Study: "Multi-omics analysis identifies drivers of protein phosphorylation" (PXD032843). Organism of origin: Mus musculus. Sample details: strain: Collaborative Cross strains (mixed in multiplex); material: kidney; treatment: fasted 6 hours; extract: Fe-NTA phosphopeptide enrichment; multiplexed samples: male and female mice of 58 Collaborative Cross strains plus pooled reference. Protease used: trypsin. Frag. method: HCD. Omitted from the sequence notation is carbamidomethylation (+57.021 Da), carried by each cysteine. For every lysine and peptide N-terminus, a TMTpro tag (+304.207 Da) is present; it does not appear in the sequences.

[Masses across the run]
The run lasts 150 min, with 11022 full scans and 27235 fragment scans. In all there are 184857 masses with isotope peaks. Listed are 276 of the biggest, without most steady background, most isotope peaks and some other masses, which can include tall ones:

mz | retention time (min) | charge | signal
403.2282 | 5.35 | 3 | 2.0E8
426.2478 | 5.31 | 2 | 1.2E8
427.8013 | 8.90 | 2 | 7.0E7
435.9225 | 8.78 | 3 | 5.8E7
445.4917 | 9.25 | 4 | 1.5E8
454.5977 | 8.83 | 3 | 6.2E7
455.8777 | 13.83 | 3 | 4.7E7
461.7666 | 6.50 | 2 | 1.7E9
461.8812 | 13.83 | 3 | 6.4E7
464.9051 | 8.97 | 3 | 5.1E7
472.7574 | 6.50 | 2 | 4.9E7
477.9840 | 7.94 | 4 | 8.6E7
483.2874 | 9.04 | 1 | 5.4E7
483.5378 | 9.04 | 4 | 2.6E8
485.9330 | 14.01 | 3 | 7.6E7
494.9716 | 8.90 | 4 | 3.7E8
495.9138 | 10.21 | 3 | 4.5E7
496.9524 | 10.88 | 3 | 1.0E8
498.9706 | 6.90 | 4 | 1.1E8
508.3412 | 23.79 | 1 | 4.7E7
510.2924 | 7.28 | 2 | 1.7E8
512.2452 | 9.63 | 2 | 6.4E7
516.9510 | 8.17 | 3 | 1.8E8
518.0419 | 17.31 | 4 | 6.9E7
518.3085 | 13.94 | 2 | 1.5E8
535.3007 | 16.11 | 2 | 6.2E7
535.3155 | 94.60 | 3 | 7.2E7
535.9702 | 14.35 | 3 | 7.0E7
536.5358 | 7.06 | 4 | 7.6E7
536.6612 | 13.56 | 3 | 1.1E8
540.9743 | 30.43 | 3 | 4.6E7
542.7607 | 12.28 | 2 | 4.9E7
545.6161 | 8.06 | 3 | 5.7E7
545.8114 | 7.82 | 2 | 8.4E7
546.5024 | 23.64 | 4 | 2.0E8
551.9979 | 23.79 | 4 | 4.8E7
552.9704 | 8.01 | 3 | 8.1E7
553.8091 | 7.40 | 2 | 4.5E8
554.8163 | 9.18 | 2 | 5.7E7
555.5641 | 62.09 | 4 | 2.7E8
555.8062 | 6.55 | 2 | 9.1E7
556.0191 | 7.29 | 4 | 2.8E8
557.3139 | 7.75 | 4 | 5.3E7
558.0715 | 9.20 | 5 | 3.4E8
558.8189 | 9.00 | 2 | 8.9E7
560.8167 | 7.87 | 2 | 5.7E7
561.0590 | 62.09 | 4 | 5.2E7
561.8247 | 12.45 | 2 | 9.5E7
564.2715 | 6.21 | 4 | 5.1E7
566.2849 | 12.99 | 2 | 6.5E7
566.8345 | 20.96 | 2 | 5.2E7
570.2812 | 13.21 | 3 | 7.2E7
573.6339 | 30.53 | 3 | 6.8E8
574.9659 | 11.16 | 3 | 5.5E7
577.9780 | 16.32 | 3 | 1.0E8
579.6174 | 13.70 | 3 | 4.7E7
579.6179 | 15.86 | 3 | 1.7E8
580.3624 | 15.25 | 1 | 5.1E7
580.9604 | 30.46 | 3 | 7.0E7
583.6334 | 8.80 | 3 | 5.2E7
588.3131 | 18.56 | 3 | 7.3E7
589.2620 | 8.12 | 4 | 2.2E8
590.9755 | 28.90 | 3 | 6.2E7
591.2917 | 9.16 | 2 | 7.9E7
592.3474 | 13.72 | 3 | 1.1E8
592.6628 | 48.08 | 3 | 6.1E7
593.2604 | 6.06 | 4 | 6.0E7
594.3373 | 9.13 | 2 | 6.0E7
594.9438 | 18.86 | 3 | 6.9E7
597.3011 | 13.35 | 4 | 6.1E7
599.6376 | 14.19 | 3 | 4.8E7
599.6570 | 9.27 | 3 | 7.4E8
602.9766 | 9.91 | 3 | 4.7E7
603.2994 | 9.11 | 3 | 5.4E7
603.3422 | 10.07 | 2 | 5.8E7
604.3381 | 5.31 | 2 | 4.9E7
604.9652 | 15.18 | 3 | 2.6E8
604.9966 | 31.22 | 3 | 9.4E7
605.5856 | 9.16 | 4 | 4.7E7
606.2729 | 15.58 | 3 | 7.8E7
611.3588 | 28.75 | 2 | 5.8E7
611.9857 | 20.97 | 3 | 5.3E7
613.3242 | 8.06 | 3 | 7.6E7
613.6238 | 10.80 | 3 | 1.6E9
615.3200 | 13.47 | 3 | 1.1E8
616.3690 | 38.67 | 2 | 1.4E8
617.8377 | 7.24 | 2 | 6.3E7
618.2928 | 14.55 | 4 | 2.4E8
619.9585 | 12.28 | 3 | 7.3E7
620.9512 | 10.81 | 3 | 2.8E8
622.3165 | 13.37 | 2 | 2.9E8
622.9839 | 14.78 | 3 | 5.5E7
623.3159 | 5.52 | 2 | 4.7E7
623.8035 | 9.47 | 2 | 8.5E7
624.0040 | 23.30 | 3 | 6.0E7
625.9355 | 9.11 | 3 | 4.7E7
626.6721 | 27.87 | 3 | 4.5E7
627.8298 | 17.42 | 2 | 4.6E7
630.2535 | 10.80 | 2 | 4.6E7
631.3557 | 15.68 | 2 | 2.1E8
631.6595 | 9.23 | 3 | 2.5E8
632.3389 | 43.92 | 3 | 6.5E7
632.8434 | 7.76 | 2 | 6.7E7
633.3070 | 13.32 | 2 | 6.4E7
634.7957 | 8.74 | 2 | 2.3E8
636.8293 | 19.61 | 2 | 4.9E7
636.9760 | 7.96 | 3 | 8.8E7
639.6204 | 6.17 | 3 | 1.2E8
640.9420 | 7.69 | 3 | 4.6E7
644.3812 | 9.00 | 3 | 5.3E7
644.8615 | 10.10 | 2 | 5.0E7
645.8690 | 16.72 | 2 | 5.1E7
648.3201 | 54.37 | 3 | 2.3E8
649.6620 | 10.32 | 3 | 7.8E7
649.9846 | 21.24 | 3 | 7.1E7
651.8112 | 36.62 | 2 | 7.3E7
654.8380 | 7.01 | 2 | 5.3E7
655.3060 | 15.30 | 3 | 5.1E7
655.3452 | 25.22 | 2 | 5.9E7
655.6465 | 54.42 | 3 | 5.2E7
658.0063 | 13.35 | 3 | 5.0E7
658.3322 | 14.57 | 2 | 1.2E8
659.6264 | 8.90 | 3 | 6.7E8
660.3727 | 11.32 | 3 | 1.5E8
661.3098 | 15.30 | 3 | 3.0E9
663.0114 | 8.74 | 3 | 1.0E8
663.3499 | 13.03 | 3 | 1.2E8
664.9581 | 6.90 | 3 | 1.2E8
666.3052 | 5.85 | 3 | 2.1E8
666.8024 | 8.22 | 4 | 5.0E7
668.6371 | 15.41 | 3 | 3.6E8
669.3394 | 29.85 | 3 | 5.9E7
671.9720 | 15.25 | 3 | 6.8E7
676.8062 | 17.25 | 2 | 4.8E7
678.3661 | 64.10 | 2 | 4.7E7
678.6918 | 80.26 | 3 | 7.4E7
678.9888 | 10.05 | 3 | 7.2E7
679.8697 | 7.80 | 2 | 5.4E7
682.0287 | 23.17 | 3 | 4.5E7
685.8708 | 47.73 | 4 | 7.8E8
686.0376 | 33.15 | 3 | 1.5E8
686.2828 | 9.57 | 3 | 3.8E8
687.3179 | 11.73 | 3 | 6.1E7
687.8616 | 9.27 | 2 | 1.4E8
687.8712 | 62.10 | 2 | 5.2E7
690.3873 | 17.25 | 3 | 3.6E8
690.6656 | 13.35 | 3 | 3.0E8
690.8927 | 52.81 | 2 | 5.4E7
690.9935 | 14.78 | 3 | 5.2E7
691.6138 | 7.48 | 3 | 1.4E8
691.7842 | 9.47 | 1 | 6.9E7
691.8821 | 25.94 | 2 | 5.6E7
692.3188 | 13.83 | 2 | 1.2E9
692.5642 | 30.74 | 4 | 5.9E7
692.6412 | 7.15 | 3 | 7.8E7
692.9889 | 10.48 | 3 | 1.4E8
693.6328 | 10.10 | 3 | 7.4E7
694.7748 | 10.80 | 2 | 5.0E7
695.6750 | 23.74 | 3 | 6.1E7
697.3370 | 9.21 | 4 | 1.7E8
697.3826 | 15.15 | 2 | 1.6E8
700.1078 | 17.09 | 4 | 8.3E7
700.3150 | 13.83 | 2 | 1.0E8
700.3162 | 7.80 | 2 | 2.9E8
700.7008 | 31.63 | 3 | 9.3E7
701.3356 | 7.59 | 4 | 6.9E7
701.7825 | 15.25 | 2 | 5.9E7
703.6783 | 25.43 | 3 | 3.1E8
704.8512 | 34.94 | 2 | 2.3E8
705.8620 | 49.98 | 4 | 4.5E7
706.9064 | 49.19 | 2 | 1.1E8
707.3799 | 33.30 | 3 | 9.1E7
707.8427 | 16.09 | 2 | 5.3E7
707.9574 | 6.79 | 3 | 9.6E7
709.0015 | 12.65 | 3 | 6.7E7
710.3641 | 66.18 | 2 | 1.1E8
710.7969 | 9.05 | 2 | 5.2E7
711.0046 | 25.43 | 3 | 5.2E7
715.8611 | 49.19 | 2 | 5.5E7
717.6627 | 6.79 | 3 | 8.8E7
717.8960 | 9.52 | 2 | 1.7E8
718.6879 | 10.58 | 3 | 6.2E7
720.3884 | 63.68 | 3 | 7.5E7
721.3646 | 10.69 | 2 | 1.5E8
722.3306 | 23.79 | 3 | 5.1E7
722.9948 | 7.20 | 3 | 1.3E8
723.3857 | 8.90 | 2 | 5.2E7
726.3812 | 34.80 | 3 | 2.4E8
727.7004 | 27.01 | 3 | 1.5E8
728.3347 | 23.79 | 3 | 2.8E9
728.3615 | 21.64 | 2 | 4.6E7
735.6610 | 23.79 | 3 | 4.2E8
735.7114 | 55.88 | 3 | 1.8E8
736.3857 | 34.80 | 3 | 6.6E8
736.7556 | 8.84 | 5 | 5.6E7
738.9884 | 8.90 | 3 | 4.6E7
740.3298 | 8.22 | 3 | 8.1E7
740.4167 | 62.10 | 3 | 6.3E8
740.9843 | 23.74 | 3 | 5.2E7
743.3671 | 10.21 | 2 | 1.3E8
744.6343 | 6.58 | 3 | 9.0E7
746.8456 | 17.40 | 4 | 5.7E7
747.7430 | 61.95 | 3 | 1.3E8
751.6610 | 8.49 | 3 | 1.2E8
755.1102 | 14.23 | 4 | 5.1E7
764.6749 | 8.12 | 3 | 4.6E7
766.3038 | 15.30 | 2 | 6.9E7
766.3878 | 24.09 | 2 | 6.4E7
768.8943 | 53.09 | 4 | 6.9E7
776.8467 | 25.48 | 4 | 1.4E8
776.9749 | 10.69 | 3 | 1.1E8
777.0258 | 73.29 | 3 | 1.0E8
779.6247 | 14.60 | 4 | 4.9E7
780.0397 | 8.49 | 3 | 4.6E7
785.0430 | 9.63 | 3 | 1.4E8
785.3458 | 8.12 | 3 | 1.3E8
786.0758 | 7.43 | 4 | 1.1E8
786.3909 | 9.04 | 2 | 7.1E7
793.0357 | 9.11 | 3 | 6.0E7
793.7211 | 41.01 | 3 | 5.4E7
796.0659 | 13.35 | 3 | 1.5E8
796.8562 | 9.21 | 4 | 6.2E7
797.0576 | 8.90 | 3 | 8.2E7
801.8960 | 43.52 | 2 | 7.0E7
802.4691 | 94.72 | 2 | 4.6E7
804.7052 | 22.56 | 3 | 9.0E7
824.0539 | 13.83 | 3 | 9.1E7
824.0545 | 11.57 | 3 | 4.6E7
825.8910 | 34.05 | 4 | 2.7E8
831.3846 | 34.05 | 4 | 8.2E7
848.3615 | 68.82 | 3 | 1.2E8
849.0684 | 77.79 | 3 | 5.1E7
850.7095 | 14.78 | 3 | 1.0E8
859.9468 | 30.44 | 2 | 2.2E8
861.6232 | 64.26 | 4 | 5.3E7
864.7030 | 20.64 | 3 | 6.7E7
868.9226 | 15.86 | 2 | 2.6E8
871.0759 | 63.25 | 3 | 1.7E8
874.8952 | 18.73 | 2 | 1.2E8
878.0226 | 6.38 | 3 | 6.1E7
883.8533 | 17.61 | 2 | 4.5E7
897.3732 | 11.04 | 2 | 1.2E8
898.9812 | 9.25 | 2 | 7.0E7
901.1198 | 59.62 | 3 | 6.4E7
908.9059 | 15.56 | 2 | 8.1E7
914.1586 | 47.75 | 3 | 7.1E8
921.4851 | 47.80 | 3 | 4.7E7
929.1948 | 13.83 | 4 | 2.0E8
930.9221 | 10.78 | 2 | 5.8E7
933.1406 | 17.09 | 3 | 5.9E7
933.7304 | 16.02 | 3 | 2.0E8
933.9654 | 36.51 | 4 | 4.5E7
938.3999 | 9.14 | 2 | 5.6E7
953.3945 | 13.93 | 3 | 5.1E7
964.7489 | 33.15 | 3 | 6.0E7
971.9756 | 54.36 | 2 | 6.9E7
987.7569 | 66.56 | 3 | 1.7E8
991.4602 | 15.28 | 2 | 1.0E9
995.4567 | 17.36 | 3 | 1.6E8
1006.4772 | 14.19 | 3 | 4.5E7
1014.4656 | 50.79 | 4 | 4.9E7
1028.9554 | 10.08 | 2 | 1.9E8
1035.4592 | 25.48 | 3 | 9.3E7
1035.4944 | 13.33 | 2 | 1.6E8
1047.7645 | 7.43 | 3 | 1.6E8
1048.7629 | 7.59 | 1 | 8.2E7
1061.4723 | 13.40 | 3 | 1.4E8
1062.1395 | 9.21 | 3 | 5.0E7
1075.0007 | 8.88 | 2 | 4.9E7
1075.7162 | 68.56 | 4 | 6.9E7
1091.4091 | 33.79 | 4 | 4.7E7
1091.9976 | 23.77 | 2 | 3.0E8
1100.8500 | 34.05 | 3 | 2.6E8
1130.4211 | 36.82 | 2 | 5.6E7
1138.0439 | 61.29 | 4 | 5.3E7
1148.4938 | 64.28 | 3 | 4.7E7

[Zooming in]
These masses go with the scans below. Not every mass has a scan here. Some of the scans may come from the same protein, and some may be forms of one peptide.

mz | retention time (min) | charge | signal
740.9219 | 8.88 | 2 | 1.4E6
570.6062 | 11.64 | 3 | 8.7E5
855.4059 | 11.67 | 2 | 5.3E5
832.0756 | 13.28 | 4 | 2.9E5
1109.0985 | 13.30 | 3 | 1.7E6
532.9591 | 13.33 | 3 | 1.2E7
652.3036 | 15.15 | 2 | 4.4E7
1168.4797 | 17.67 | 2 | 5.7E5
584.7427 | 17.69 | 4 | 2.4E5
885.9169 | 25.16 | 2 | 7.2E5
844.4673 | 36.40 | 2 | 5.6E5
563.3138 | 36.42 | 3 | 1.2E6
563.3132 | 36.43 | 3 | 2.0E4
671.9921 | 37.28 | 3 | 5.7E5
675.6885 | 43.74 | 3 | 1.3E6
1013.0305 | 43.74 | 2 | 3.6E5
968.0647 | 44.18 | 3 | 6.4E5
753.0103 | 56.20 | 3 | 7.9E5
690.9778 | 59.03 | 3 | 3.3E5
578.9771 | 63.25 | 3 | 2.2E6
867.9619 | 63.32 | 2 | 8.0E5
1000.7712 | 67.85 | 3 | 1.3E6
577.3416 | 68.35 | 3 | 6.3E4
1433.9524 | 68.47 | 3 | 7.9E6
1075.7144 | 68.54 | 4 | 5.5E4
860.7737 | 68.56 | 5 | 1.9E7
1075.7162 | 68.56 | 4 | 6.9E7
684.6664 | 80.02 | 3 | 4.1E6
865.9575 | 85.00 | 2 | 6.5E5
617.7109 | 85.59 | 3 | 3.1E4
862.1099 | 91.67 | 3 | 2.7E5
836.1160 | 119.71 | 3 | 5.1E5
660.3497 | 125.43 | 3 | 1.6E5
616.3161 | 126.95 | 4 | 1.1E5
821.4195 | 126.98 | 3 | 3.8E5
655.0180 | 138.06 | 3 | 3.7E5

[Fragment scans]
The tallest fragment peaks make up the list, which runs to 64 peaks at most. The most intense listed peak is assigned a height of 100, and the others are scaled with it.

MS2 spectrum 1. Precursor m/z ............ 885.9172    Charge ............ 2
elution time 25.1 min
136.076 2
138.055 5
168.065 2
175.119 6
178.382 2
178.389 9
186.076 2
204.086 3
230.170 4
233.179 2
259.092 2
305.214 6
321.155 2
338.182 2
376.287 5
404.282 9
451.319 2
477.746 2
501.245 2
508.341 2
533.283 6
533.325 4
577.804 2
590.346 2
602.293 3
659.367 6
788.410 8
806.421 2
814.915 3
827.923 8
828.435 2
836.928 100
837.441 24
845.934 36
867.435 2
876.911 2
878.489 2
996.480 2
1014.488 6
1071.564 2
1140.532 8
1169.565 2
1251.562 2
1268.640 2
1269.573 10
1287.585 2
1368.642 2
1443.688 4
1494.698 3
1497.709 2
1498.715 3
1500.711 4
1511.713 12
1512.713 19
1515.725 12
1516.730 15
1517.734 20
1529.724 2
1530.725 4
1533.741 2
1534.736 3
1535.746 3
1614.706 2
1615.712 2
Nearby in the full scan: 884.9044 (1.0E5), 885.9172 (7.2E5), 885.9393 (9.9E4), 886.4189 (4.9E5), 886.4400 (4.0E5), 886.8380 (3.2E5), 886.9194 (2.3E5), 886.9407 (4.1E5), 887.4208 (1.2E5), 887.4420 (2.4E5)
Call: VEGSEPS[Phospho]VTYYR - 80% / VEGS[Phospho]EPSVTYYR - 20%
Source protein: Cytochrome b5 type B (Cyb5b, Q9CQX2)
Peak identities (best match): 136.08 imm Y, 175.12 y1+, 305.21 tag ion, 321.16 y2-NH3+, 338.18 y2+, 376.29 a1+, 404.28 b1+, 501.25 y3+, 533.33 b2+, 590.35 b3+, 602.29 y4+, 659.37 b4-H2O+, 788.41 b5-H2O+, 806.42 b5+, 836.93 prec-H3PO4++, 837.44 prec-H3PO4++ M+1, 867.44 y7-H3PO4+, 876.91 prec-H2O++, 996.48 y8-H3PO4+, 1071.56 b8-H3PO4+, 1140.53 y10-H3PO4+, 1269.57 y11-H3PO4+

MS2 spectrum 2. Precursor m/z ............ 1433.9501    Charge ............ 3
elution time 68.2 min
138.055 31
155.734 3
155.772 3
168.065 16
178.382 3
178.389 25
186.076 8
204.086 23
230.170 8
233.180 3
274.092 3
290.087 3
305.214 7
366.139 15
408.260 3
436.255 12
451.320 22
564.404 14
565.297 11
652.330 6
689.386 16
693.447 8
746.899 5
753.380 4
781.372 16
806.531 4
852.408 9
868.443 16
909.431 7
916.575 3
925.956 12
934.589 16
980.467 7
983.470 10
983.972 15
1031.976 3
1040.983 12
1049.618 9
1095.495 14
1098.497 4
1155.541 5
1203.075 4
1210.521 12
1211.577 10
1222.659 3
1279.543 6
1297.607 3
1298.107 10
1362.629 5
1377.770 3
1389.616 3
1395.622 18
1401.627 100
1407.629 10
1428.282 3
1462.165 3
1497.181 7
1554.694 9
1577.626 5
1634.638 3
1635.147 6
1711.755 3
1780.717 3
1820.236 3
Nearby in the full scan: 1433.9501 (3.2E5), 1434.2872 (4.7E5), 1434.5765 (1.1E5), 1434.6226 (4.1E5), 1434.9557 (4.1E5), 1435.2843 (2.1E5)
Call: MESEAGADDS[Phospho]AEEGDLLDDDDNEDRGDDQLELK - 99%
Source protein: Heterogeneous nuclear ribonucleoproteins C1/C2 (Hnrnpc, Q9Z204)
Peak identities: 305.21 tag ion, 408.26 a1+, 436.26 b1+, 451.32 y1+, 564.40 y2+, 565.30 b2+, 652.33 b3+, 689.39 y9++, 693.45 y3+, 746.90 y10++, 753.38 a4+, 781.37 b4+, 806.53 y4+, 852.41 b5+, 868.44 y12++, 909.43 b6+, 916.58 y5-H2O+, 925.96 y13++, 934.59 y5+, 980.47 b7+, 983.47 y14++, 983.97 y14++ M+1, 1031.98 y15-H2O++, 1040.98 y15++, 1049.62 y6+, 1095.50 b8+, 1098.50 y16++, 1203.08 y18-NH3++, 1210.52 b9+, 1211.58 y18++, 1279.54 b10-H3PO4+, 1297.61 y20++, 1377.77 y9+, 1428.28 prec-NH3+++, 1462.17 y23++, 1634.64 b28-H3PO4++, 1635.15 b28-H3PO4++ M+1, 1780.72 b15-H3PO4+

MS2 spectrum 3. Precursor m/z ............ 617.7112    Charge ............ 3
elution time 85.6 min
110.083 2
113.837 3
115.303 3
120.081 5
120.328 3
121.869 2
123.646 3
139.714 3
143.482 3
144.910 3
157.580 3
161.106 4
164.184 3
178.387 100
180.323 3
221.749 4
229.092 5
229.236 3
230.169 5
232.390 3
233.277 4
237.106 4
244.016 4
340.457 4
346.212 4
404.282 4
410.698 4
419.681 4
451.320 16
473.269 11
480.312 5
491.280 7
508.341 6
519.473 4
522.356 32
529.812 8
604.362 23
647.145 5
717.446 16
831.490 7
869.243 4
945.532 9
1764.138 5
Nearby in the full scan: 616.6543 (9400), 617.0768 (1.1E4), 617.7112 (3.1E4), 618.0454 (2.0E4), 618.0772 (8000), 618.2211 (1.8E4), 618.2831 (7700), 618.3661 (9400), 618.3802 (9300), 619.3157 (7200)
Call: ADLINNLGTIAK - 98%
Source protein: Heat shock protein HSP 90-beta (Hsp90ab1, P11499) (or a close relative)
Peak identities: 451.32 y1+, 473.27 b2-H2O+, 491.28 b2+, 522.36 y2+, 604.36 b3+, 717.45 b4+, 831.49 b5+, 945.53 b6+

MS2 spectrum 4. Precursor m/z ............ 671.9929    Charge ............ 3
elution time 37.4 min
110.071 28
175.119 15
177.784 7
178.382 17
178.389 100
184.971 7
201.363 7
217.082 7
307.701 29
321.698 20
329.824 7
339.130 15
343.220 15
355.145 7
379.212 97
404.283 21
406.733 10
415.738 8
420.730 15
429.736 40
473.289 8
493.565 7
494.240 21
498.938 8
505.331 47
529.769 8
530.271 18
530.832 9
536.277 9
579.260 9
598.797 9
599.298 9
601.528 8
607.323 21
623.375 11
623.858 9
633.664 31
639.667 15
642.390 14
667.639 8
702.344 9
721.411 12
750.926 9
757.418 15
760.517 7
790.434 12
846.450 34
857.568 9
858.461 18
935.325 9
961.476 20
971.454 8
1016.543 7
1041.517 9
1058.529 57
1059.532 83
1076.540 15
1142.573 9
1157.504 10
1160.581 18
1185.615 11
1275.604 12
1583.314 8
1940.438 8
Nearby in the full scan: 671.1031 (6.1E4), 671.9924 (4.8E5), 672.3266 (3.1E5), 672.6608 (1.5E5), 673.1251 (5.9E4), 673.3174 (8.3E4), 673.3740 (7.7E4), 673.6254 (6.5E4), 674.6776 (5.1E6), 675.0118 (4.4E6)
Call: VTHDTPDGS[Phospho]ILMSTR - 99%
Source protein: Solute carrier family 22 member 12 (Slc22a12, Q8CFZ5)
Peak identities: 110.07 imm H, 175.12 y1+, 217.08 int DT, 321.70 b3++, 379.21 b4++, 404.28 b1+, 420.73 b5-H2O++, 429.74 b5++, 494.24 y4+, 505.33 b2+, 529.77 y10-H3PO4++, 598.80 b9-H3PO4++, 599.30 b9-H3PO4++ M+1, 607.32 y5+, 642.39 b3+, 757.42 b4+, 846.45 y8-H3PO4+, 858.46 b5+, 961.48 y9-H3PO4+, 1058.53 y10-H3PO4+

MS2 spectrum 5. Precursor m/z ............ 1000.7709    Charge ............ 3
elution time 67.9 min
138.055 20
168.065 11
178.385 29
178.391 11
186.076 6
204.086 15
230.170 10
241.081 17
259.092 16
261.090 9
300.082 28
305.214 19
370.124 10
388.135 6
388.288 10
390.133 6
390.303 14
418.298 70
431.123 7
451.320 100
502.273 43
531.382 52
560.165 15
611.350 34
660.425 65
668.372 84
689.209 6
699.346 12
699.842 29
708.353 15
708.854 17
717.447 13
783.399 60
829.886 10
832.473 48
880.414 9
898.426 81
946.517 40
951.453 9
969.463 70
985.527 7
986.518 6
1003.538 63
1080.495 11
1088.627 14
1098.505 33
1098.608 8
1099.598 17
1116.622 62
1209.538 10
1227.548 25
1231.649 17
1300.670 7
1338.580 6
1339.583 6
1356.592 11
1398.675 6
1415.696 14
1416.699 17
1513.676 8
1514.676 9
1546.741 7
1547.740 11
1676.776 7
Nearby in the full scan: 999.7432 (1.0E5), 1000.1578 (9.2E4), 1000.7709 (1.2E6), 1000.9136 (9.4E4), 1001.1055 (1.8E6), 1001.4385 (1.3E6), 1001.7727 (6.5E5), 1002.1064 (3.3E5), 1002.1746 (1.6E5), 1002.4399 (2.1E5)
Call: ILEGDNGLDS[Phospho]DMEEEADDGCK - 99%
Source protein: Caspase activity and apoptosis inhibitor 1 (Caap1, Q8VDY9)
Peak identities: 241.08 int EE-H2O, 259.09 int EE, 261.09 int ME, 305.21 tag ion, 370.12 int EEE-H2O, 388.14 int EEE, 390.13 int MEE, 390.30 a1+, 418.30 b1+, 451.32 y1+, 531.38 b2+, 611.35 y2+, 660.43 b3+, 668.37 y3+, 717.45 b4+, 783.40 y4+, 832.47 b5+, 880.41 y5-H2O+, 898.43 y5+, 946.52 b6+, 951.45 y6-H2O+, 969.46 y6+, 985.53 b7-H2O+, 986.52 b7-NH3+, 1003.54 b7+, 1080.50 y7-H2O+, 1088.63 a8+, 1098.51 y7+, 1098.61 b8-H2O+, 1099.60 b8-NH3+, 1116.62 b8+, 1209.54 y8-H2O+, 1227.55 y8+, 1231.65 b9+, 1300.67 b10-H3PO4+, 1338.58 y9-H2O+, 1339.58 y9-H2O+ M+1, 1356.59 y9+, 1415.70 b11-H3PO4+, 1416.70 b11-H3PO4+ M+1, 1513.68 b11+, 1514.68 b11+ M+1, 1546.74 b12-H3PO4+, 1547.74 b12-H3PO4+ M+1

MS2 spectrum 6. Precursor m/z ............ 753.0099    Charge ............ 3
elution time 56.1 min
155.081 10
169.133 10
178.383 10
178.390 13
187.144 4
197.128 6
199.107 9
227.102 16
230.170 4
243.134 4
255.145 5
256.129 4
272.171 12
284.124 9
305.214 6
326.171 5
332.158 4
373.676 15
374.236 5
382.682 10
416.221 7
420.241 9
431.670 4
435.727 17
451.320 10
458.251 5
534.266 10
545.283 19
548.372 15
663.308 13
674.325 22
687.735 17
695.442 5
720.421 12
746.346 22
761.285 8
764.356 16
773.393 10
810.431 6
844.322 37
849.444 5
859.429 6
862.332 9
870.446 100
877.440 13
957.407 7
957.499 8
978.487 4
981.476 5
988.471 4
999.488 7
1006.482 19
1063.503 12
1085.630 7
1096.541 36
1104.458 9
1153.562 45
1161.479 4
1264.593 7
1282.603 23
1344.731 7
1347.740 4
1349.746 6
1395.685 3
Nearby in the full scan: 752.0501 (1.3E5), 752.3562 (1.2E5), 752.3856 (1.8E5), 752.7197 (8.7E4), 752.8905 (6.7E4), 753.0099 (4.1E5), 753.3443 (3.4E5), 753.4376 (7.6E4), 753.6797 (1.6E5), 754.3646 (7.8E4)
Call: S[Phospho]CETLEGPEPVESWPR - 99%
Source protein: SAM and SH3 domain-containing protein 1 (Sash1, P59808)
Peak identities: 155.08 int GP, 169.13 int PV-CO, 197.13 int PV, 199.11 int PE-CO, 227.10 int PE, 243.13 int LE, 255.15 y2-NH3+, 272.17 y2+, 284.12 int EGP, 305.21 tag ion, 326.17 int EPV, 435.73 y7++, 458.25 y3+, 534.27 b2-H3PO4+, 545.28 y4+, 663.31 b3-H3PO4+, 674.33 y5+, 761.29 b3+, 764.36 b4-H3PO4+, 773.39 y6+, 844.32 b4-H2O+, 862.33 b4+, 870.45 y7+, 877.44 b5-H3PO4+, 957.41 b5-H2O+, 981.48 y8-H2O+, 999.49 y8+, 1006.48 b6-H3PO4+, 1063.50 b7-H3PO4+, 1096.54 y9+, 1104.46 b6+, 1153.56 y10+, 1161.48 b7+, 1264.59 y11-H2O+, 1282.60 y11+, 1395.69 y12+

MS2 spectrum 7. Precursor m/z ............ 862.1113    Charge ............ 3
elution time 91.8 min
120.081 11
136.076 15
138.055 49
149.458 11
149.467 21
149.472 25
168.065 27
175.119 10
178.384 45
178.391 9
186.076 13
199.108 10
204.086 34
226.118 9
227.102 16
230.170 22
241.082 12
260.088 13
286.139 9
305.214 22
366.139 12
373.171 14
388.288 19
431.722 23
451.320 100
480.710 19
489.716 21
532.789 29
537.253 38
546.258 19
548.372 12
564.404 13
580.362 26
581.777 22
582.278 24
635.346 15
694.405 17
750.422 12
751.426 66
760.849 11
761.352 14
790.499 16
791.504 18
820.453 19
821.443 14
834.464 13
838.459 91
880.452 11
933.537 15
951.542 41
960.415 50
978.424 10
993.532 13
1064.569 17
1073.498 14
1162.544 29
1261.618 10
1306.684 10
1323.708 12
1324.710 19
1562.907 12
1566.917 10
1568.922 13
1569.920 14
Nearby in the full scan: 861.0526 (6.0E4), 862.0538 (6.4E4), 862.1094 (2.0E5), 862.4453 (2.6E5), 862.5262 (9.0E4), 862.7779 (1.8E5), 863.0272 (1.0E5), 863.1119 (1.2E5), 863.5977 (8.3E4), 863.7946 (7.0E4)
Call: GGSFS[Phospho]GTLAVSDGLLSGNEK - 65% / GGS[Phospho]FSGTLAVSDGLLSGNEK - 35%
Source protein: Keratin, type I cytoskeletal 19 (Krt19, P19001) (or a close relative)
Peak identities (best match): 120.08 imm F, 260.09 int SDG, 286.14 int DGL, 305.21 tag ion, 373.17 int AVSD, 451.32 y1+, 580.36 y2+, 635.35 b4-H2O+, 694.41 y3+, 751.43 y4+, 820.45 y5-H2O+, 821.44 y5-H2O+ M+1, 838.46 y5+, 880.45 b7-H3PO4+, 933.54 y6-H2O+, 951.54 y6+, 960.42 b7-H2O+, 978.42 b7+, 993.53 b8-H3PO4+, 1064.57 b9-H3PO4+, 1073.50 b8-H2O+, 1162.54 b9+, 1261.62 b10+, 1306.68 y10-NH3+, 1323.71 y10+, 1324.71 y10+ M+1

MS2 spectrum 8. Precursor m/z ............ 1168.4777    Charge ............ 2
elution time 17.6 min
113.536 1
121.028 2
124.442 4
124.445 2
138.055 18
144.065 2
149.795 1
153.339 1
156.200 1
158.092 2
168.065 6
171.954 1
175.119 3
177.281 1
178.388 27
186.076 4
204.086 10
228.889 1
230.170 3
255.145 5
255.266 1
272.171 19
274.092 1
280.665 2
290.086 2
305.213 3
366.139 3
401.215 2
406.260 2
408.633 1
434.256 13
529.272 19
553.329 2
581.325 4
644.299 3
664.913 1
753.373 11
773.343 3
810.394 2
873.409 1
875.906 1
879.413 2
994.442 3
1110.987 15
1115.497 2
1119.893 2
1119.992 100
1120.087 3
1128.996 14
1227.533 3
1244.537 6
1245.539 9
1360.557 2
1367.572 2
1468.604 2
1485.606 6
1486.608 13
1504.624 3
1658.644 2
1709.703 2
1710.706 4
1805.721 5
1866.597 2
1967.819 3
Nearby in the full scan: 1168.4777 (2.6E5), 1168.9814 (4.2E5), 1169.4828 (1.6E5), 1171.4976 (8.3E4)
Call: EFGDGS[Phospho]DENEVEDQEPR - 99%
Source protein: DnaJ homolog subfamily C member 21 (Dnajc21, E9Q8D0)
Peak identities: 158.09 y1-NH3+, 175.12 y1+, 255.15 y2-NH3+, 272.17 y2+, 305.21 tag ion, 401.22 y3+, 406.26 a1+, 434.26 b1+, 529.27 y4+, 553.33 a2+, 581.33 b2+, 644.30 y5+, 753.37 b4+, 773.34 y6+, 810.39 b5+, 879.41 b6-H3PO4+, 994.44 b7-H3PO4+, 1115.50 y9+, 1244.54 y10+, 1245.54 y10+ M+1, 1485.61 y13-H3PO4+, 1709.70 b13-H3PO4+

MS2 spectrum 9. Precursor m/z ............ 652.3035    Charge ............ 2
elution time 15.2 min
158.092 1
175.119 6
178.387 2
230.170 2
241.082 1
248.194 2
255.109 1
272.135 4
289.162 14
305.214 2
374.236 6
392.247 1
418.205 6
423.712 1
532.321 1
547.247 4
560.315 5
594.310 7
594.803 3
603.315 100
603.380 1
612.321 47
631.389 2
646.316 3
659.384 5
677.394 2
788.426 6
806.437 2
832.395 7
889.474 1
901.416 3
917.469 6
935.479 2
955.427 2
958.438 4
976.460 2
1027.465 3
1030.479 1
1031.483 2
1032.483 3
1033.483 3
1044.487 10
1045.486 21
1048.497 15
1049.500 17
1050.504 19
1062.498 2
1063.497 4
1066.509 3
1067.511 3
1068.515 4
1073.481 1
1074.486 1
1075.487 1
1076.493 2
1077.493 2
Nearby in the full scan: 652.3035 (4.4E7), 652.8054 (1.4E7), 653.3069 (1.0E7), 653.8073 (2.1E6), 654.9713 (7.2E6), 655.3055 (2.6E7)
Call: S[Phospho]WVEENR - 99%
Source protein: 3-hydroxyanthranilate 3,4-dioxygenase (Haao, Q78JT3)
Peak identities: 158.09 y1-NH3+, 175.12 y1+, 272.14 y2-NH3+, 289.16 y2+, 305.21 tag ion, 418.21 y3+, 547.25 y4+, 560.32 b2-H3PO4+, 603.32 prec-H3PO4++, 646.32 y5+, 659.38 b3-H3PO4+, 788.43 b4-H3PO4+, 832.40 y6+, 917.47 b5-H3PO4+

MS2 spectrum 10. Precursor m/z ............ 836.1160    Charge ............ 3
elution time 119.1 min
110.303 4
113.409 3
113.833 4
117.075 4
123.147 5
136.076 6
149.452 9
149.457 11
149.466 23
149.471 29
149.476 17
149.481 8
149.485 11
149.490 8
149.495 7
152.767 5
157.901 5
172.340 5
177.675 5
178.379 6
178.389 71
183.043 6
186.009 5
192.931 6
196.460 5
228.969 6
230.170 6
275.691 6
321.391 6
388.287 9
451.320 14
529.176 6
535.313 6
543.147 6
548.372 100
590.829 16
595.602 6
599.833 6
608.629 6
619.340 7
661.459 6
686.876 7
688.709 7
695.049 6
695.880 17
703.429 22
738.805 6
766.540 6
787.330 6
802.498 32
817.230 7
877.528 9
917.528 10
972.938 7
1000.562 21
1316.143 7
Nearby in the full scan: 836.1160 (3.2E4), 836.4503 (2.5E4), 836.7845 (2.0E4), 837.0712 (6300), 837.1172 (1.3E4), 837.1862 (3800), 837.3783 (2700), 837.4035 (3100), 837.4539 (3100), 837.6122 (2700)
Call: LDGLVDT[Phospho]PTGYIESLPK - 85% / LDGLVDTPT[Phospho]GYIESLPK - 10%
Source protein: Nucleosome assembly protein 1-like 1 (Nap1l1, P28656)
Peak identities (best match): 136.08 imm Y, 451.32 y1+, 548.37 y2+, 661.46 y3+, 703.43 b4+, 802.50 b5+, 877.53 y5+, 917.53 b6+, 1000.56 b7-H3PO4+

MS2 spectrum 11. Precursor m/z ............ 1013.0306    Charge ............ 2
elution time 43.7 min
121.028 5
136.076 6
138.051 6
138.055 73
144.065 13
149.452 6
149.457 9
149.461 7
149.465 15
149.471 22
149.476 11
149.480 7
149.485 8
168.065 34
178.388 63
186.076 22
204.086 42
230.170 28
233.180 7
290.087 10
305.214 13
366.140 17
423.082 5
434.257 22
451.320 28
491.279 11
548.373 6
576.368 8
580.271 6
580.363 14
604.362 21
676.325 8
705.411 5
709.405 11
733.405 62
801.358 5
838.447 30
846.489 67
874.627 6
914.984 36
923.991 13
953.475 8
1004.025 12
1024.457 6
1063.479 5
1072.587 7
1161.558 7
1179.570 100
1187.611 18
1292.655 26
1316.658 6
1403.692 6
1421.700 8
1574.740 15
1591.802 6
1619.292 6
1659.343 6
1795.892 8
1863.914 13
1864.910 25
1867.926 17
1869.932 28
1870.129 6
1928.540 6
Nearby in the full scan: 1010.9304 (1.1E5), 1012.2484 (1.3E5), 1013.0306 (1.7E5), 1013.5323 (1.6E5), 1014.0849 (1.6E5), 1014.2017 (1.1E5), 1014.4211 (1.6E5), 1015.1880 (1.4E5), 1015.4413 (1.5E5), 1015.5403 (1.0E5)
Call: EGLELPEDEEEK - 99%
Source protein: Heat shock protein HSP 90-beta (Hsp90ab1, P11499) (or a close relative)
Peak identities: 305.21 tag ion, 434.26 b1+, 451.32 y1+, 491.28 b2+, 576.37 a3+, 580.36 y2+, 604.36 b3+, 705.41 a4+, 709.41 y3+, 733.41 b4+, 838.45 y4+, 846.49 b5+, 953.48 y5+, 1004.03 prec-H2O++, 1072.59 b7+, 1161.56 y7-H2O+, 1179.57 y7+, 1187.61 b8+, 1292.66 y8+, 1316.66 b9+, 1403.69 y9-H2O+, 1421.70 y9+, 1574.74 b11+, 1591.80 y11+

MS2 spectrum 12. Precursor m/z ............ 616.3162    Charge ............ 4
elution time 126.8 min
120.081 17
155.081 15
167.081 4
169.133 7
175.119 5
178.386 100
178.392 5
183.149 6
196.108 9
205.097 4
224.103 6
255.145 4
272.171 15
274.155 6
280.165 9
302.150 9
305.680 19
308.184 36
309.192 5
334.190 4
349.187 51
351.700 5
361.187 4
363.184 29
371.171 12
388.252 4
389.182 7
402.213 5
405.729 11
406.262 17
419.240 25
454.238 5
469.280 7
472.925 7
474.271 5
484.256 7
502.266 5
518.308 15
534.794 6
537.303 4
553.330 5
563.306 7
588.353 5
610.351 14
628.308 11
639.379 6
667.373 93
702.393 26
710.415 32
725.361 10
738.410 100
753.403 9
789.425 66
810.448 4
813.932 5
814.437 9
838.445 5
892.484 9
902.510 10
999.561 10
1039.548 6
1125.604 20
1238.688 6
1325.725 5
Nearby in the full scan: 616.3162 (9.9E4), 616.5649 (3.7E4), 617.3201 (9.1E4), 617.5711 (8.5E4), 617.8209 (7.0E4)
Call: TFGGAPGFSLGS[Phospho]PLSSPVFPR - 99%
Source protein: Desmin (Des, P31001)
Peak identities: 120.08 imm F, 155.08 int PG, 175.12 y1+, 205.10 int FG, 255.15 y2-NH3+, 272.17 y2+, 302.15 int PGF, 308.18 y5++, 351.70 y6++, 389.18 int PGFS, 402.21 y3-NH3+, 406.26 b1+, 419.24 y3+, 502.27 int PGFSL, 518.31 y4+, 534.79 y10-H3PO4++, 553.33 b2+, 563.31 y11-H3PO4++, 610.35 b3+, 639.38 a4+, 667.37 b4+, 702.39 y6+, 710.42 a5+, 738.41 b5+, 789.43 y7+, 813.93 y16-H3PO4++, 892.48 b7+, 902.51 y8+, 999.56 y9+, 1039.55 b8+, 1125.60 y11-H3PO4+, 1238.69 y12-H3PO4+, 1325.73 y13-H3PO4+

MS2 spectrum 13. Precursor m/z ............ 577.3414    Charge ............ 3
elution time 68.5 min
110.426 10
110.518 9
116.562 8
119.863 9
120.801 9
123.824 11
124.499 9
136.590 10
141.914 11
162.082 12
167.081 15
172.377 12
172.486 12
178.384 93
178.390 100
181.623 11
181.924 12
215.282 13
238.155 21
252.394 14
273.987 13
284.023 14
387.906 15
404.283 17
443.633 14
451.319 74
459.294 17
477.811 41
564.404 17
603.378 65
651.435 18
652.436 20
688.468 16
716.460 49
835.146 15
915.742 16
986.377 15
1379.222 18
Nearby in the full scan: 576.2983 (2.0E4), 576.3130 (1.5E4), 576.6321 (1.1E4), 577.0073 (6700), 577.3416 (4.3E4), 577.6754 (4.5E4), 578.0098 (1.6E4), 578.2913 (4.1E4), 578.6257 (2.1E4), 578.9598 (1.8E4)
Call: VAAGLVS[Phospho]PSLK - 95%
Source protein: Serine and arginine-rich splicing factor 11 (Srsf11, E9Q6E5)
Peak identities: 404.28 b1+, 451.32 y1+, 564.40 y2+, 603.38 b4+, 651.44 y3+, 688.47 a5+, 716.46 b5+

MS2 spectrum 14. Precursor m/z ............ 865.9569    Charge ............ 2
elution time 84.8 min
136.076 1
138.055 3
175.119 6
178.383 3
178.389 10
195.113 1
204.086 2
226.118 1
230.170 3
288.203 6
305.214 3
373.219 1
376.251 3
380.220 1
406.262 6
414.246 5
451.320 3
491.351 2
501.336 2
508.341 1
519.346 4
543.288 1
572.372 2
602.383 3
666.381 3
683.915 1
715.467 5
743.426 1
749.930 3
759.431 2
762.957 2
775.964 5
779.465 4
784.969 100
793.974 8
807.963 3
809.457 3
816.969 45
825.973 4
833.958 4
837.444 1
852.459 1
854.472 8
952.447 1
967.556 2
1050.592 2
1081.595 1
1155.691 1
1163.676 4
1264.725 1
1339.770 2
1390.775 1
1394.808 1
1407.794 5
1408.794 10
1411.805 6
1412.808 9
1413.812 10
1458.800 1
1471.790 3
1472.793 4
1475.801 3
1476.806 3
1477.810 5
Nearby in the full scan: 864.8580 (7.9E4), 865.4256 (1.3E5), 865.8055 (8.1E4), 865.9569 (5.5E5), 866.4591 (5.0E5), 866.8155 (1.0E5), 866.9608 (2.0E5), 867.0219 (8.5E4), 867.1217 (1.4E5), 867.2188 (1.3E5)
Call: TLM[Oxidation]LPLTEGS[Phospho]LR - 98%
Source protein: Mitoguardin 2 (Miga2, Q8BK03)
Peak identities: 175.12 y1+, 288.20 y2+, 305.21 tag ion, 406.26 b1+, 414.25 y4-H3PO4+, 491.35 a2+, 501.34 b2-H2O+, 519.35 b2+, 543.29 y5-H3PO4+, 602.38 b3-CH4SO+, 666.38 b3+, 715.47 b4-CH4SO+, 779.47 b4+, 816.97 prec-H3PO4++, 833.96 prec-CH4SO++, 854.47 y8-H3PO4+, 952.45 y8+, 967.56 y9-H3PO4+, 1155.69 b8-CH4SO+

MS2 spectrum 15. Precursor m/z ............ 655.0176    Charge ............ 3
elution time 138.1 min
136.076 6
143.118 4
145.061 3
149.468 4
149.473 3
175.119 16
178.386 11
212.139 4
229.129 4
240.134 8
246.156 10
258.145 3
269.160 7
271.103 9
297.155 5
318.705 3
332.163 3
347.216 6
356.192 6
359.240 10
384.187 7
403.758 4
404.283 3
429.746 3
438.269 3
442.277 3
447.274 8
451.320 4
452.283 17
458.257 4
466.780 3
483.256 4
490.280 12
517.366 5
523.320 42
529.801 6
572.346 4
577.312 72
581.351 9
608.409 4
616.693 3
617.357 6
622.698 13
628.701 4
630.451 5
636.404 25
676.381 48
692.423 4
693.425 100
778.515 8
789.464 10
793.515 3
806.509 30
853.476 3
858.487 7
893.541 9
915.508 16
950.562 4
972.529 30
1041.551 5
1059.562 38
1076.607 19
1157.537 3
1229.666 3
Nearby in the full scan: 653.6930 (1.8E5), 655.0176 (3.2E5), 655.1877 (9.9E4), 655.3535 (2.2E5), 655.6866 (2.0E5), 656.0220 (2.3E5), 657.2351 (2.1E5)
Call: FALGLSGGS[Phospho]LVSMLAR - 99%
Source protein: 6-phosphogluconolactonase (Pgls, Q9CQ60)
Peak identities: 145.06 int SG, 175.12 y1+, 229.13 y2-NH3+, 240.13 int GLS-H2O, 246.16 y2+, 258.15 int GLS, 332.16 int SML, 359.24 y3+, 429.75 y8-H3PO4++, 452.28 b1+, 458.26 y9-H3PO4++, 490.28 y4+, 523.32 b2+, 577.31 y5+, 608.41 a3+, 636.40 b3+, 676.38 y6+, 693.43 b4+, 778.52 a5+, 789.46 y7+, 806.51 b5+, 858.49 y8-H3PO4+, 893.54 b6+, 915.51 y9-H3PO4+, 950.56 b7+, 972.53 y10-H3PO4+, 1059.56 y11-H3PO4+, 1076.61 b9-H3PO4+, 1157.54 y11+, 1229.67 y13-H3PO4+

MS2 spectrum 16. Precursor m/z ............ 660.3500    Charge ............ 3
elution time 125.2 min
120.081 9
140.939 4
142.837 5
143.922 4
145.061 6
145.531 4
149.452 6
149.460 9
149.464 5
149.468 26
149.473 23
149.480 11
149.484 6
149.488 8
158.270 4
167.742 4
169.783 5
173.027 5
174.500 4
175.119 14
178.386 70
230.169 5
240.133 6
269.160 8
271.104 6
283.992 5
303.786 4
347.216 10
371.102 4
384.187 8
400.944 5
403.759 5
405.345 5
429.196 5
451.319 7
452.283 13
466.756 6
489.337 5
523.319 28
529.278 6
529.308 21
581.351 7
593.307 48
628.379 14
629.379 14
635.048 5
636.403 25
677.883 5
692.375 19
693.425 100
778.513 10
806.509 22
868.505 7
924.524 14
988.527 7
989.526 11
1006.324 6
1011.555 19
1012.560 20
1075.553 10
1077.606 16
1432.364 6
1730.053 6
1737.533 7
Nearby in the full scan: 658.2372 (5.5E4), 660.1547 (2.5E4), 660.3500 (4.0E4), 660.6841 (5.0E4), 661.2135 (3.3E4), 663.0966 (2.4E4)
Compared with scan 15, this peptide measures about 16.00 Da heavier. The peaks in common include scan 15's b1+, b2+, b3+, b4+, b5+ and y1+. Shifted by that mass: that scan's y5+ to 593.31, y6+ to 692.38.
Call: FALGLSGGS[Phospho]LVSM[Oxidation]LAR - 80% / FALGLS[Phospho]GGSLVSM[Oxidation]LAR - 20%
Source protein: 6-phosphogluconolactonase (Pgls, Q9CQ60)
Peak identities (best match): 120.08 imm F, 175.12 y1+, 452.28 b1+, 523.32 b2+, 529.31 y5-CH4SO+, 593.31 y5+, 628.38 y6-CH4SO+, 636.40 b3+, 692.38 y6+, 693.43 b4+, 778.51 a5+, 806.51 b5+, 988.53 y10-H3PO4+, 1075.55 y11-H3PO4+

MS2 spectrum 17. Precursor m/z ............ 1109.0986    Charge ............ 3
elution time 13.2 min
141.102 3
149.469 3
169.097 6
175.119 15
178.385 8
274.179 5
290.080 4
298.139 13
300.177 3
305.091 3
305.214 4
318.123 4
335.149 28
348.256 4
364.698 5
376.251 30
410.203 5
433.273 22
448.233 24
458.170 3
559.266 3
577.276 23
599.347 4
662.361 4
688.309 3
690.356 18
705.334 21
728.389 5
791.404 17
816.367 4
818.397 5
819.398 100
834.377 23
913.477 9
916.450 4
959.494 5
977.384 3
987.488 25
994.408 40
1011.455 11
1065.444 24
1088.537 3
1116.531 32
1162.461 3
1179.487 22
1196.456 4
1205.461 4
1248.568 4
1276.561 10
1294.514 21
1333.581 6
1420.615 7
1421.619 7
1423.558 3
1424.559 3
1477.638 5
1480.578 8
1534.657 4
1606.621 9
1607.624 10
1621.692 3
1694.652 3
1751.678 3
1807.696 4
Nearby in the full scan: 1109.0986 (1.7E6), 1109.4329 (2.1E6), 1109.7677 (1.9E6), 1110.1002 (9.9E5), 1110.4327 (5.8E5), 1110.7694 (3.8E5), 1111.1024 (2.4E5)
Call: AGPCEPAECGSGGSGS[Phospho]GEDNACEQELCR - 90% / AGPCEPAECGSGGS[Phospho]GSGEDNACEQELCR - 10%
Source protein: Agrin (Agrn, A2ASQ1)
Peak identities (best match): 141.10 int PA-CO, 169.10 int PA, 175.12 y1+, 290.08 int CE, 298.14 int EPA, 305.09 int CGS, 305.21 tag ion, 318.12 y2-NH3+, 335.15 y2+, 348.26 a1+, 376.25 b1+, 433.27 b2+, 448.23 y3+, 458.17 int CEPA, 559.27 y4-H2O+, 577.28 y4+, 662.36 a4+, 688.31 y5-NH3+, 690.36 b4+, 705.33 y5+, 791.40 a5+, 816.37 y6-H2O+, 819.40 b5+, 834.38 y6+, 916.45 b6+, 959.49 a7+, 977.38 y7-NH3+, 987.49 b7+, 994.41 y7+, 1065.44 y8+, 1088.54 a8+, 1116.53 b8+, 1162.46 y9-NH3+, 1179.49 y9+, 1248.57 a9+, 1276.56 b9+, 1294.51 y10+, 1333.58 b10+, 1420.62 b11+, 1421.62 b11+ M+1, 1423.56 y11+, 1424.56 y11+ M+1, 1477.64 b12+, 1480.58 y12+, 1534.66 b13+, 1606.62 y14-H3PO4+, 1607.62 y14-H3PO4+ M+1, 1621.69 b14+, 1807.70 y17-H3PO4+

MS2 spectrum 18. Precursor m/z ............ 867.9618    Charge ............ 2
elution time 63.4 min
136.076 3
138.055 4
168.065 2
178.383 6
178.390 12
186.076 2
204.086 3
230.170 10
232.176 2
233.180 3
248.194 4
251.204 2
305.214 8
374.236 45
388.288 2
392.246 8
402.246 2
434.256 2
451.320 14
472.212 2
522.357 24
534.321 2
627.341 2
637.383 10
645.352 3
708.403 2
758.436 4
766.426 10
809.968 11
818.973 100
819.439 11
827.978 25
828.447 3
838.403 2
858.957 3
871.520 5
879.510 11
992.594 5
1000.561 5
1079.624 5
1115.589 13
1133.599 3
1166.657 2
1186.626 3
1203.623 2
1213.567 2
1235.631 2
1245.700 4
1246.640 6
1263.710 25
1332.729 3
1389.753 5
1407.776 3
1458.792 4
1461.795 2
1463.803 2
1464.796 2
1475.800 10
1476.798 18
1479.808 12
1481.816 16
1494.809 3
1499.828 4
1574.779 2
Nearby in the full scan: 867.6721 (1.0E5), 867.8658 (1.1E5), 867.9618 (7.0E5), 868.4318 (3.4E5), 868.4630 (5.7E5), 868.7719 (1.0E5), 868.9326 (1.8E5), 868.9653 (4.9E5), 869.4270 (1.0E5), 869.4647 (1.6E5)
Call: S[Phospho]PSSLLEDAK - 99%
Source protein: Tyrosine-protein kinase ABL2 (Abl2, Q4JIM5)
Peak identities: 305.21 tag ion, 451.32 y1+, 472.21 b1+, 522.36 y2+, 627.34 int PSSLLE, 637.38 y3+, 645.35 b4-H3PO4+, 758.44 b5-H3PO4+, 766.43 y4+, 818.97 prec-H3PO4++, 838.40 b5-H2O+, 858.96 prec-H2O++, 871.52 b6-H3PO4+, 879.51 y5+, 992.59 y6+, 1000.56 b7-H3PO4+, 1079.62 y7+, 1115.59 b8-H3PO4+, 1166.66 y8+, 1186.63 b9-H3PO4+, 1213.57 b8+, 1245.70 y9-H2O+, 1263.71 y9+

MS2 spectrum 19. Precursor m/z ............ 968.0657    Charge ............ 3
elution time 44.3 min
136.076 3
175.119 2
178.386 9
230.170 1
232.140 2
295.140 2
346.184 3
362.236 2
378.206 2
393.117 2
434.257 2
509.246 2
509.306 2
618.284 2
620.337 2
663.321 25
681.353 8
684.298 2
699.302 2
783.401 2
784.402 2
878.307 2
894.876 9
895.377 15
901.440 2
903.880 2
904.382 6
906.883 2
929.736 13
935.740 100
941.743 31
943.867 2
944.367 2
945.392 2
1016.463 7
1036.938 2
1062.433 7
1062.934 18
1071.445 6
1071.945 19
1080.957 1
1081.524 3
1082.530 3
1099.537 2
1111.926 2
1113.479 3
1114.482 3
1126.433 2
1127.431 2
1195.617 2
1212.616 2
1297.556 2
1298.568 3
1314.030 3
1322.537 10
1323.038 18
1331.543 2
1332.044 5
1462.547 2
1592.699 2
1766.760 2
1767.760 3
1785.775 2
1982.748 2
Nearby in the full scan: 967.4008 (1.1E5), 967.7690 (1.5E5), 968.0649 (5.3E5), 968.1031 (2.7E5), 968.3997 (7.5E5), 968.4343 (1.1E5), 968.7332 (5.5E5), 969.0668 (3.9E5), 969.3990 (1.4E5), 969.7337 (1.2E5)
Call: not identified

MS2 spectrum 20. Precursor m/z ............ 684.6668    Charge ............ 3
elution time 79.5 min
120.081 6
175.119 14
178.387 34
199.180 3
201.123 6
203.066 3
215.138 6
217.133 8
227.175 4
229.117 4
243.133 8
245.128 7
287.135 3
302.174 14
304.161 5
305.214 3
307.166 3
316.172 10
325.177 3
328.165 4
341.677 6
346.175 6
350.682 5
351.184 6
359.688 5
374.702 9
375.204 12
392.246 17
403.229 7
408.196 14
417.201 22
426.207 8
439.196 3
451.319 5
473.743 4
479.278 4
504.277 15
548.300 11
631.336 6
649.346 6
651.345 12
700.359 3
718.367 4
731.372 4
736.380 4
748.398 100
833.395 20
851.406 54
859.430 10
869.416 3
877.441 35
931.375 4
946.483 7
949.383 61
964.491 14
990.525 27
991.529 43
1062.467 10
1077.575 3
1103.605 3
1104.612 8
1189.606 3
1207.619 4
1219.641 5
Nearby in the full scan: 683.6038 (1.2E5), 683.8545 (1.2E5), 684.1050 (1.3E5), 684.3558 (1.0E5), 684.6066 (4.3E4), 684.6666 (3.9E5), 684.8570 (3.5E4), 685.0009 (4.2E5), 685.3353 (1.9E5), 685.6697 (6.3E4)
Call: SSS[Phospho]TSDILEPFTVER - 75% / SSST[Phospho]SDILEPFTVER - 15% / SS[Phospho]STSDILEPFTVER - 5%
Source protein: Ral GTPase-activating protein subunit alpha-1 (Ralgapa1, Q6GYP7)
Peak identities (best match): 120.08 imm F, 175.12 y1+, 199.18 int IL-CO, 201.12 int TV, 203.07 int SD, 215.14 int LE-CO, 217.13 int PF-CO, 227.18 int IL, 229.12 int DI, 243.13 int LE, 245.13 int PF, 287.14 y2-NH3+, 304.16 y2+, 305.21 tag ion, 328.17 int PFT-H2O, 346.18 int PFT, 374.70 y6++, 392.25 b1+, 403.23 y3+, 417.20 int TSDI, 479.28 b2+, 504.28 y4+, 548.30 b3-H3PO4+, 649.35 b4-H3PO4+, 651.35 y5+, 731.37 y6-NH3+, 736.38 b5-H3PO4+, 748.40 y6+, 851.41 b6-H3PO4+, 859.43 y7-H2O+, 877.44 y7+, 931.38 b6-H2O+, 949.38 b6+, 964.49 b7-H3PO4+, 990.53 y8+, 1062.47 b7+, 1077.58 b8-H3PO4+, 1103.61 y9+

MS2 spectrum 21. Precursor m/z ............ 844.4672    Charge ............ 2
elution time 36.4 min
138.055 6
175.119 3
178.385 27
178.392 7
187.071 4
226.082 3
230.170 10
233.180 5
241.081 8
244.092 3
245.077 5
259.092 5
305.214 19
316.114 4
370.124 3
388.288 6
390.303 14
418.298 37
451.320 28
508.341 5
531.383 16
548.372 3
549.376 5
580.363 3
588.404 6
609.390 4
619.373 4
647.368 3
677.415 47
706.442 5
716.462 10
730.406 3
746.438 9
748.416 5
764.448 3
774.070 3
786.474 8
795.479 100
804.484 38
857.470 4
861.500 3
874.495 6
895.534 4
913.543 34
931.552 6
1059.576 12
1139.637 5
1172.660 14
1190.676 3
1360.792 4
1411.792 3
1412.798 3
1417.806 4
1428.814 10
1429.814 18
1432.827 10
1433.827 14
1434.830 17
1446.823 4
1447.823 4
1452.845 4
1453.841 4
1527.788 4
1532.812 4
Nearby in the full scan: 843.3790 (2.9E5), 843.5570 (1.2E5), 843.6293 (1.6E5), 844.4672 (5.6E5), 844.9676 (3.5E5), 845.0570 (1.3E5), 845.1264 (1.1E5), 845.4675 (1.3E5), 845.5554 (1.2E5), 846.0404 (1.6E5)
Call: ILGQQS[Phospho]PEK - 99%
Source protein: AT-rich interactive domain-containing protein 4A (Arid4a, F8VPQ2)
Peak identities: 305.21 tag ion, 390.30 a1+, 418.30 b1+, 451.32 y1+, 531.38 b2+, 580.36 y2+, 588.40 b3+, 677.42 y3+, 716.46 b4+, 746.44 y4-H3PO4+, 795.48 prec-H3PO4++, 874.50 y5-H3PO4+, 913.54 b6-H3PO4+, 1059.58 y7-H3PO4+, 1139.64 b8-H3PO4+, 1172.66 y8-H3PO4+

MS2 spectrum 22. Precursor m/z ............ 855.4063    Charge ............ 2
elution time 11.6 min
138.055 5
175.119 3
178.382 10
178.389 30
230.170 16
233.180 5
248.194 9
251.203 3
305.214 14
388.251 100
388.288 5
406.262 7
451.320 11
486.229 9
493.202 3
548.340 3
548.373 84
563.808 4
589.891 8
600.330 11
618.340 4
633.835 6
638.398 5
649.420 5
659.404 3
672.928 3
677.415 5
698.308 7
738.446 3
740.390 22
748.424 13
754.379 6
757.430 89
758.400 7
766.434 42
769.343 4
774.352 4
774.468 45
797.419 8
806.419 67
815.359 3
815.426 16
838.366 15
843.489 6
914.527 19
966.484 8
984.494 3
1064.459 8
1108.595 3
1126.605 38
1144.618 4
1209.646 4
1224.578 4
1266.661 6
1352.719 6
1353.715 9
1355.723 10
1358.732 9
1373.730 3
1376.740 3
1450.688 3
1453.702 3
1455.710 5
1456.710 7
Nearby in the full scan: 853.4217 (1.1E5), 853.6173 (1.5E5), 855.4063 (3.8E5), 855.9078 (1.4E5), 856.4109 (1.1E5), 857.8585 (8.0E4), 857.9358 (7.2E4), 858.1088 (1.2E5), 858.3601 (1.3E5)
Call: T[Phospho]PDAS[Phospho]PEPK - 99%
Source protein: 26S proteasome non-ATPase regulatory subunit 1 (Psmd1, Q3TXS7)
Peak identities: 305.21 tag ion, 451.32 y1+, 486.23 b1+, 548.37 y2+, 563.81 y8-H3PO4++, 600.33 b3-H3PO4+, 659.40 y3-H2O+, 677.42 y3+, 698.31 b3+, 769.34 b4+, 774.47 y4+, 806.42 prec-H3PO4++, 838.37 b5-H3PO4+, 843.49 y5-H3PO4+, 914.53 y6-H3PO4+, 1064.46 b7-H3PO4+, 1126.61 y8-H3PO4+, 1224.58 y8+

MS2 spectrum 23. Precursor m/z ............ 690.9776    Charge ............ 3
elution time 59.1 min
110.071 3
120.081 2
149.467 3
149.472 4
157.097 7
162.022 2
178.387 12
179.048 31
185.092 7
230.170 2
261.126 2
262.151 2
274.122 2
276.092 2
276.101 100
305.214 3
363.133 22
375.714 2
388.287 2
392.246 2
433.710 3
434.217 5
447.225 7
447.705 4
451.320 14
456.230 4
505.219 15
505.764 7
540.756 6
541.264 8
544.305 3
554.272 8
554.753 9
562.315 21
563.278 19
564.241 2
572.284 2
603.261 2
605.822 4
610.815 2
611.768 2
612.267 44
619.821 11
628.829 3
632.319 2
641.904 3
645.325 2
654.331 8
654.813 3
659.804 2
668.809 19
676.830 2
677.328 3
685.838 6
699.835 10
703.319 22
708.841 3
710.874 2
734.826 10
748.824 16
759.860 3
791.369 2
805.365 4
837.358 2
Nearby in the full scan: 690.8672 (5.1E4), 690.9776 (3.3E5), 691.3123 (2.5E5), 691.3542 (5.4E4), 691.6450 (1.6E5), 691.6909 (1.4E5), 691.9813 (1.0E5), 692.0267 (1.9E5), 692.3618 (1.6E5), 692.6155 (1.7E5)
Call: STS[Phospho]PHDVDLCLVSPC - 85% / ST[Phospho]SPHDVDLCLVSPC - 10%
Source protein: Microtubule-associated protein 1S (Map1s, Q8C052)
Peak identities (best match): 110.07 imm H, 157.10 int SP-CO, 179.05 y1+, 185.09 int SP, 274.12 int LC, 276.10 y2+, 305.21 tag ion, 363.13 y3+, 392.25 b1+, 447.71 b5++, 456.23 b6-H3PO4++, 505.22 b6++, 505.76 b7-H3PO4++, 554.75 b7++, 562.32 b3-H3PO4+, 563.28 b8-H3PO4++, 564.24 int PHDVD, 603.26 b8-H2O++, 612.27 b8++, 619.82 b9-H3PO4++, 659.80 b9-H2O++, 668.81 b9++, 677.33 int PHDVDL, 699.84 b10-H3PO4++, 748.82 b10++, 805.37 b11++

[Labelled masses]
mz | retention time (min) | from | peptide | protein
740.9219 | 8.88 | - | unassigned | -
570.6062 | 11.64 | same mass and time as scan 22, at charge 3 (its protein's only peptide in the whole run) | T[Phospho]PDAS[Phospho]PEPK | Psmd1 (rests on one peptide)
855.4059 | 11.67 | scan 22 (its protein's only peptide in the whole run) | T[Phospho]PDAS[Phospho]PEPK | Psmd1 (rests on one peptide)
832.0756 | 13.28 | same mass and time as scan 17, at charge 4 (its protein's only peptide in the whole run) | AGPCEPAECGSGGSGS[Phospho]GEDNACEQELCR (site uncertain) | Agrn (rests on one peptide)
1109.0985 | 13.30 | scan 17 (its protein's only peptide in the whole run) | AGPCEPAECGSGGSGS[Phospho]GEDNACEQELCR (site uncertain) | Agrn (rests on one peptide)
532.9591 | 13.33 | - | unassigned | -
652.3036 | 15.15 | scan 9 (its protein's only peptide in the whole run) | S[Phospho]WVEENR | Haao (rests on one peptide)
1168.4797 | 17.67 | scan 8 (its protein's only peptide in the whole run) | EFGDGS[Phospho]DENEVEDQEPR | Dnajc21 (rests on one peptide)
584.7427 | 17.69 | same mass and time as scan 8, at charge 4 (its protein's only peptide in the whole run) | EFGDGS[Phospho]DENEVEDQEPR | Dnajc21 (rests on one peptide)
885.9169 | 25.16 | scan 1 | VEGSEPS[Phospho]VTYYR (site uncertain) | Cyb5b
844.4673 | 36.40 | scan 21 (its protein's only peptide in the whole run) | ILGQQS[Phospho]PEK | Arid4a (rests on one peptide)
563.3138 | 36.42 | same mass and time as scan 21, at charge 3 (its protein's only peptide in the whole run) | ILGQQS[Phospho]PEK | Arid4a (rests on one peptide)
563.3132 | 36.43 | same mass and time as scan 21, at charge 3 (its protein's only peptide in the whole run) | ILGQQS[Phospho]PEK | Arid4a (rests on one peptide)
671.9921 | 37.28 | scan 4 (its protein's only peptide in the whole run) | VTHDTPDGS[Phospho]ILMSTR | Slc22a12 (rests on one peptide)
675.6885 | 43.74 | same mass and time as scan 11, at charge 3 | EGLELPEDEEEK | Hsp90ab1 (or a close relative)
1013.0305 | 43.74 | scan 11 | EGLELPEDEEEK | Hsp90ab1 (or a close relative)
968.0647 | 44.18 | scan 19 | unassigned | -
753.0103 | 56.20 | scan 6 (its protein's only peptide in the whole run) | S[Phospho]CETLEGPEPVESWPR | Sash1 (rests on one peptide)
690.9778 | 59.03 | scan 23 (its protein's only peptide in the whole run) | STS[Phospho]PHDVDLCLVSPC (site uncertain) | Map1s (rests on one peptide)
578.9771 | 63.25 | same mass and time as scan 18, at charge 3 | S[Phospho]PSSLLEDAK | Abl2
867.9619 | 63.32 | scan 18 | S[Phospho]PSSLLEDAK | Abl2
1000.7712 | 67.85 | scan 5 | ILEGDNGLDS[Phospho]DMEEEADDGCK | Caap1
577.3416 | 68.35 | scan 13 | VAAGLVS[Phospho]PSLK | Srsf11
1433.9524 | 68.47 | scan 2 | MESEAGADDS[Phospho]AEEGDLLDDDDNEDRGDDQLELK | Hnrnpc
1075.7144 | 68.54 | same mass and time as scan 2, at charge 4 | MESEAGADDS[Phospho]AEEGDLLDDDDNEDRGDDQLELK | Hnrnpc
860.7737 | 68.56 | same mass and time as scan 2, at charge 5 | MESEAGADDS[Phospho]AEEGDLLDDDDNEDRGDDQLELK | Hnrnpc
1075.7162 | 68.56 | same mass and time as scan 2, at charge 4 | MESEAGADDS[Phospho]AEEGDLLDDDDNEDRGDDQLELK | Hnrnpc
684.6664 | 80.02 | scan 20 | SSS[Phospho]TSDILEPFTVER (site uncertain) | Ralgapa1
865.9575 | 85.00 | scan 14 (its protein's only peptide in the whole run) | TLM[Oxidation]LPLTEGS[Phospho]LR | Miga2 (rests on one peptide)
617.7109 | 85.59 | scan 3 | ADLINNLGTIAK | Hsp90ab1 (or a close relative)
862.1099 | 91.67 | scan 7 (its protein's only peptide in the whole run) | GGSFS[Phospho]GTLAVSDGLLSGNEK (site uncertain) | Krt19 (or a close relative) (rests on one peptide)
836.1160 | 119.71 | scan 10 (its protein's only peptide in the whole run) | LDGLVDT[Phospho]PTGYIESLPK (site uncertain) | Nap1l1 (rests on one peptide)
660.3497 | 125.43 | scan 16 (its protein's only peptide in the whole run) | FALGLSGGS[Phospho]LVSM[Oxidation]LAR (site uncertain) | Pgls (rests on one peptide)
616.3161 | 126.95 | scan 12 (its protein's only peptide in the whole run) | TFGGAPGFSLGS[Phospho]PLSSPVFPR | Des (rests on one peptide)
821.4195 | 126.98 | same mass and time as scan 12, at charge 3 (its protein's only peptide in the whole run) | TFGGAPGFSLGS[Phospho]PLSSPVFPR | Des (rests on one peptide)
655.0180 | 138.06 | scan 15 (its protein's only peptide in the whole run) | FALGLSGGS[Phospho]LVSMLAR | Pgls (rests on one peptide)

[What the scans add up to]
- Scans 3 and 11: 2 peptides of Heat shock protein HSP 90-beta (Hsp90ab1, P11499). These scans cover residues 96-107 and 539-550 of its 724 residues. Each could also come from a close relative.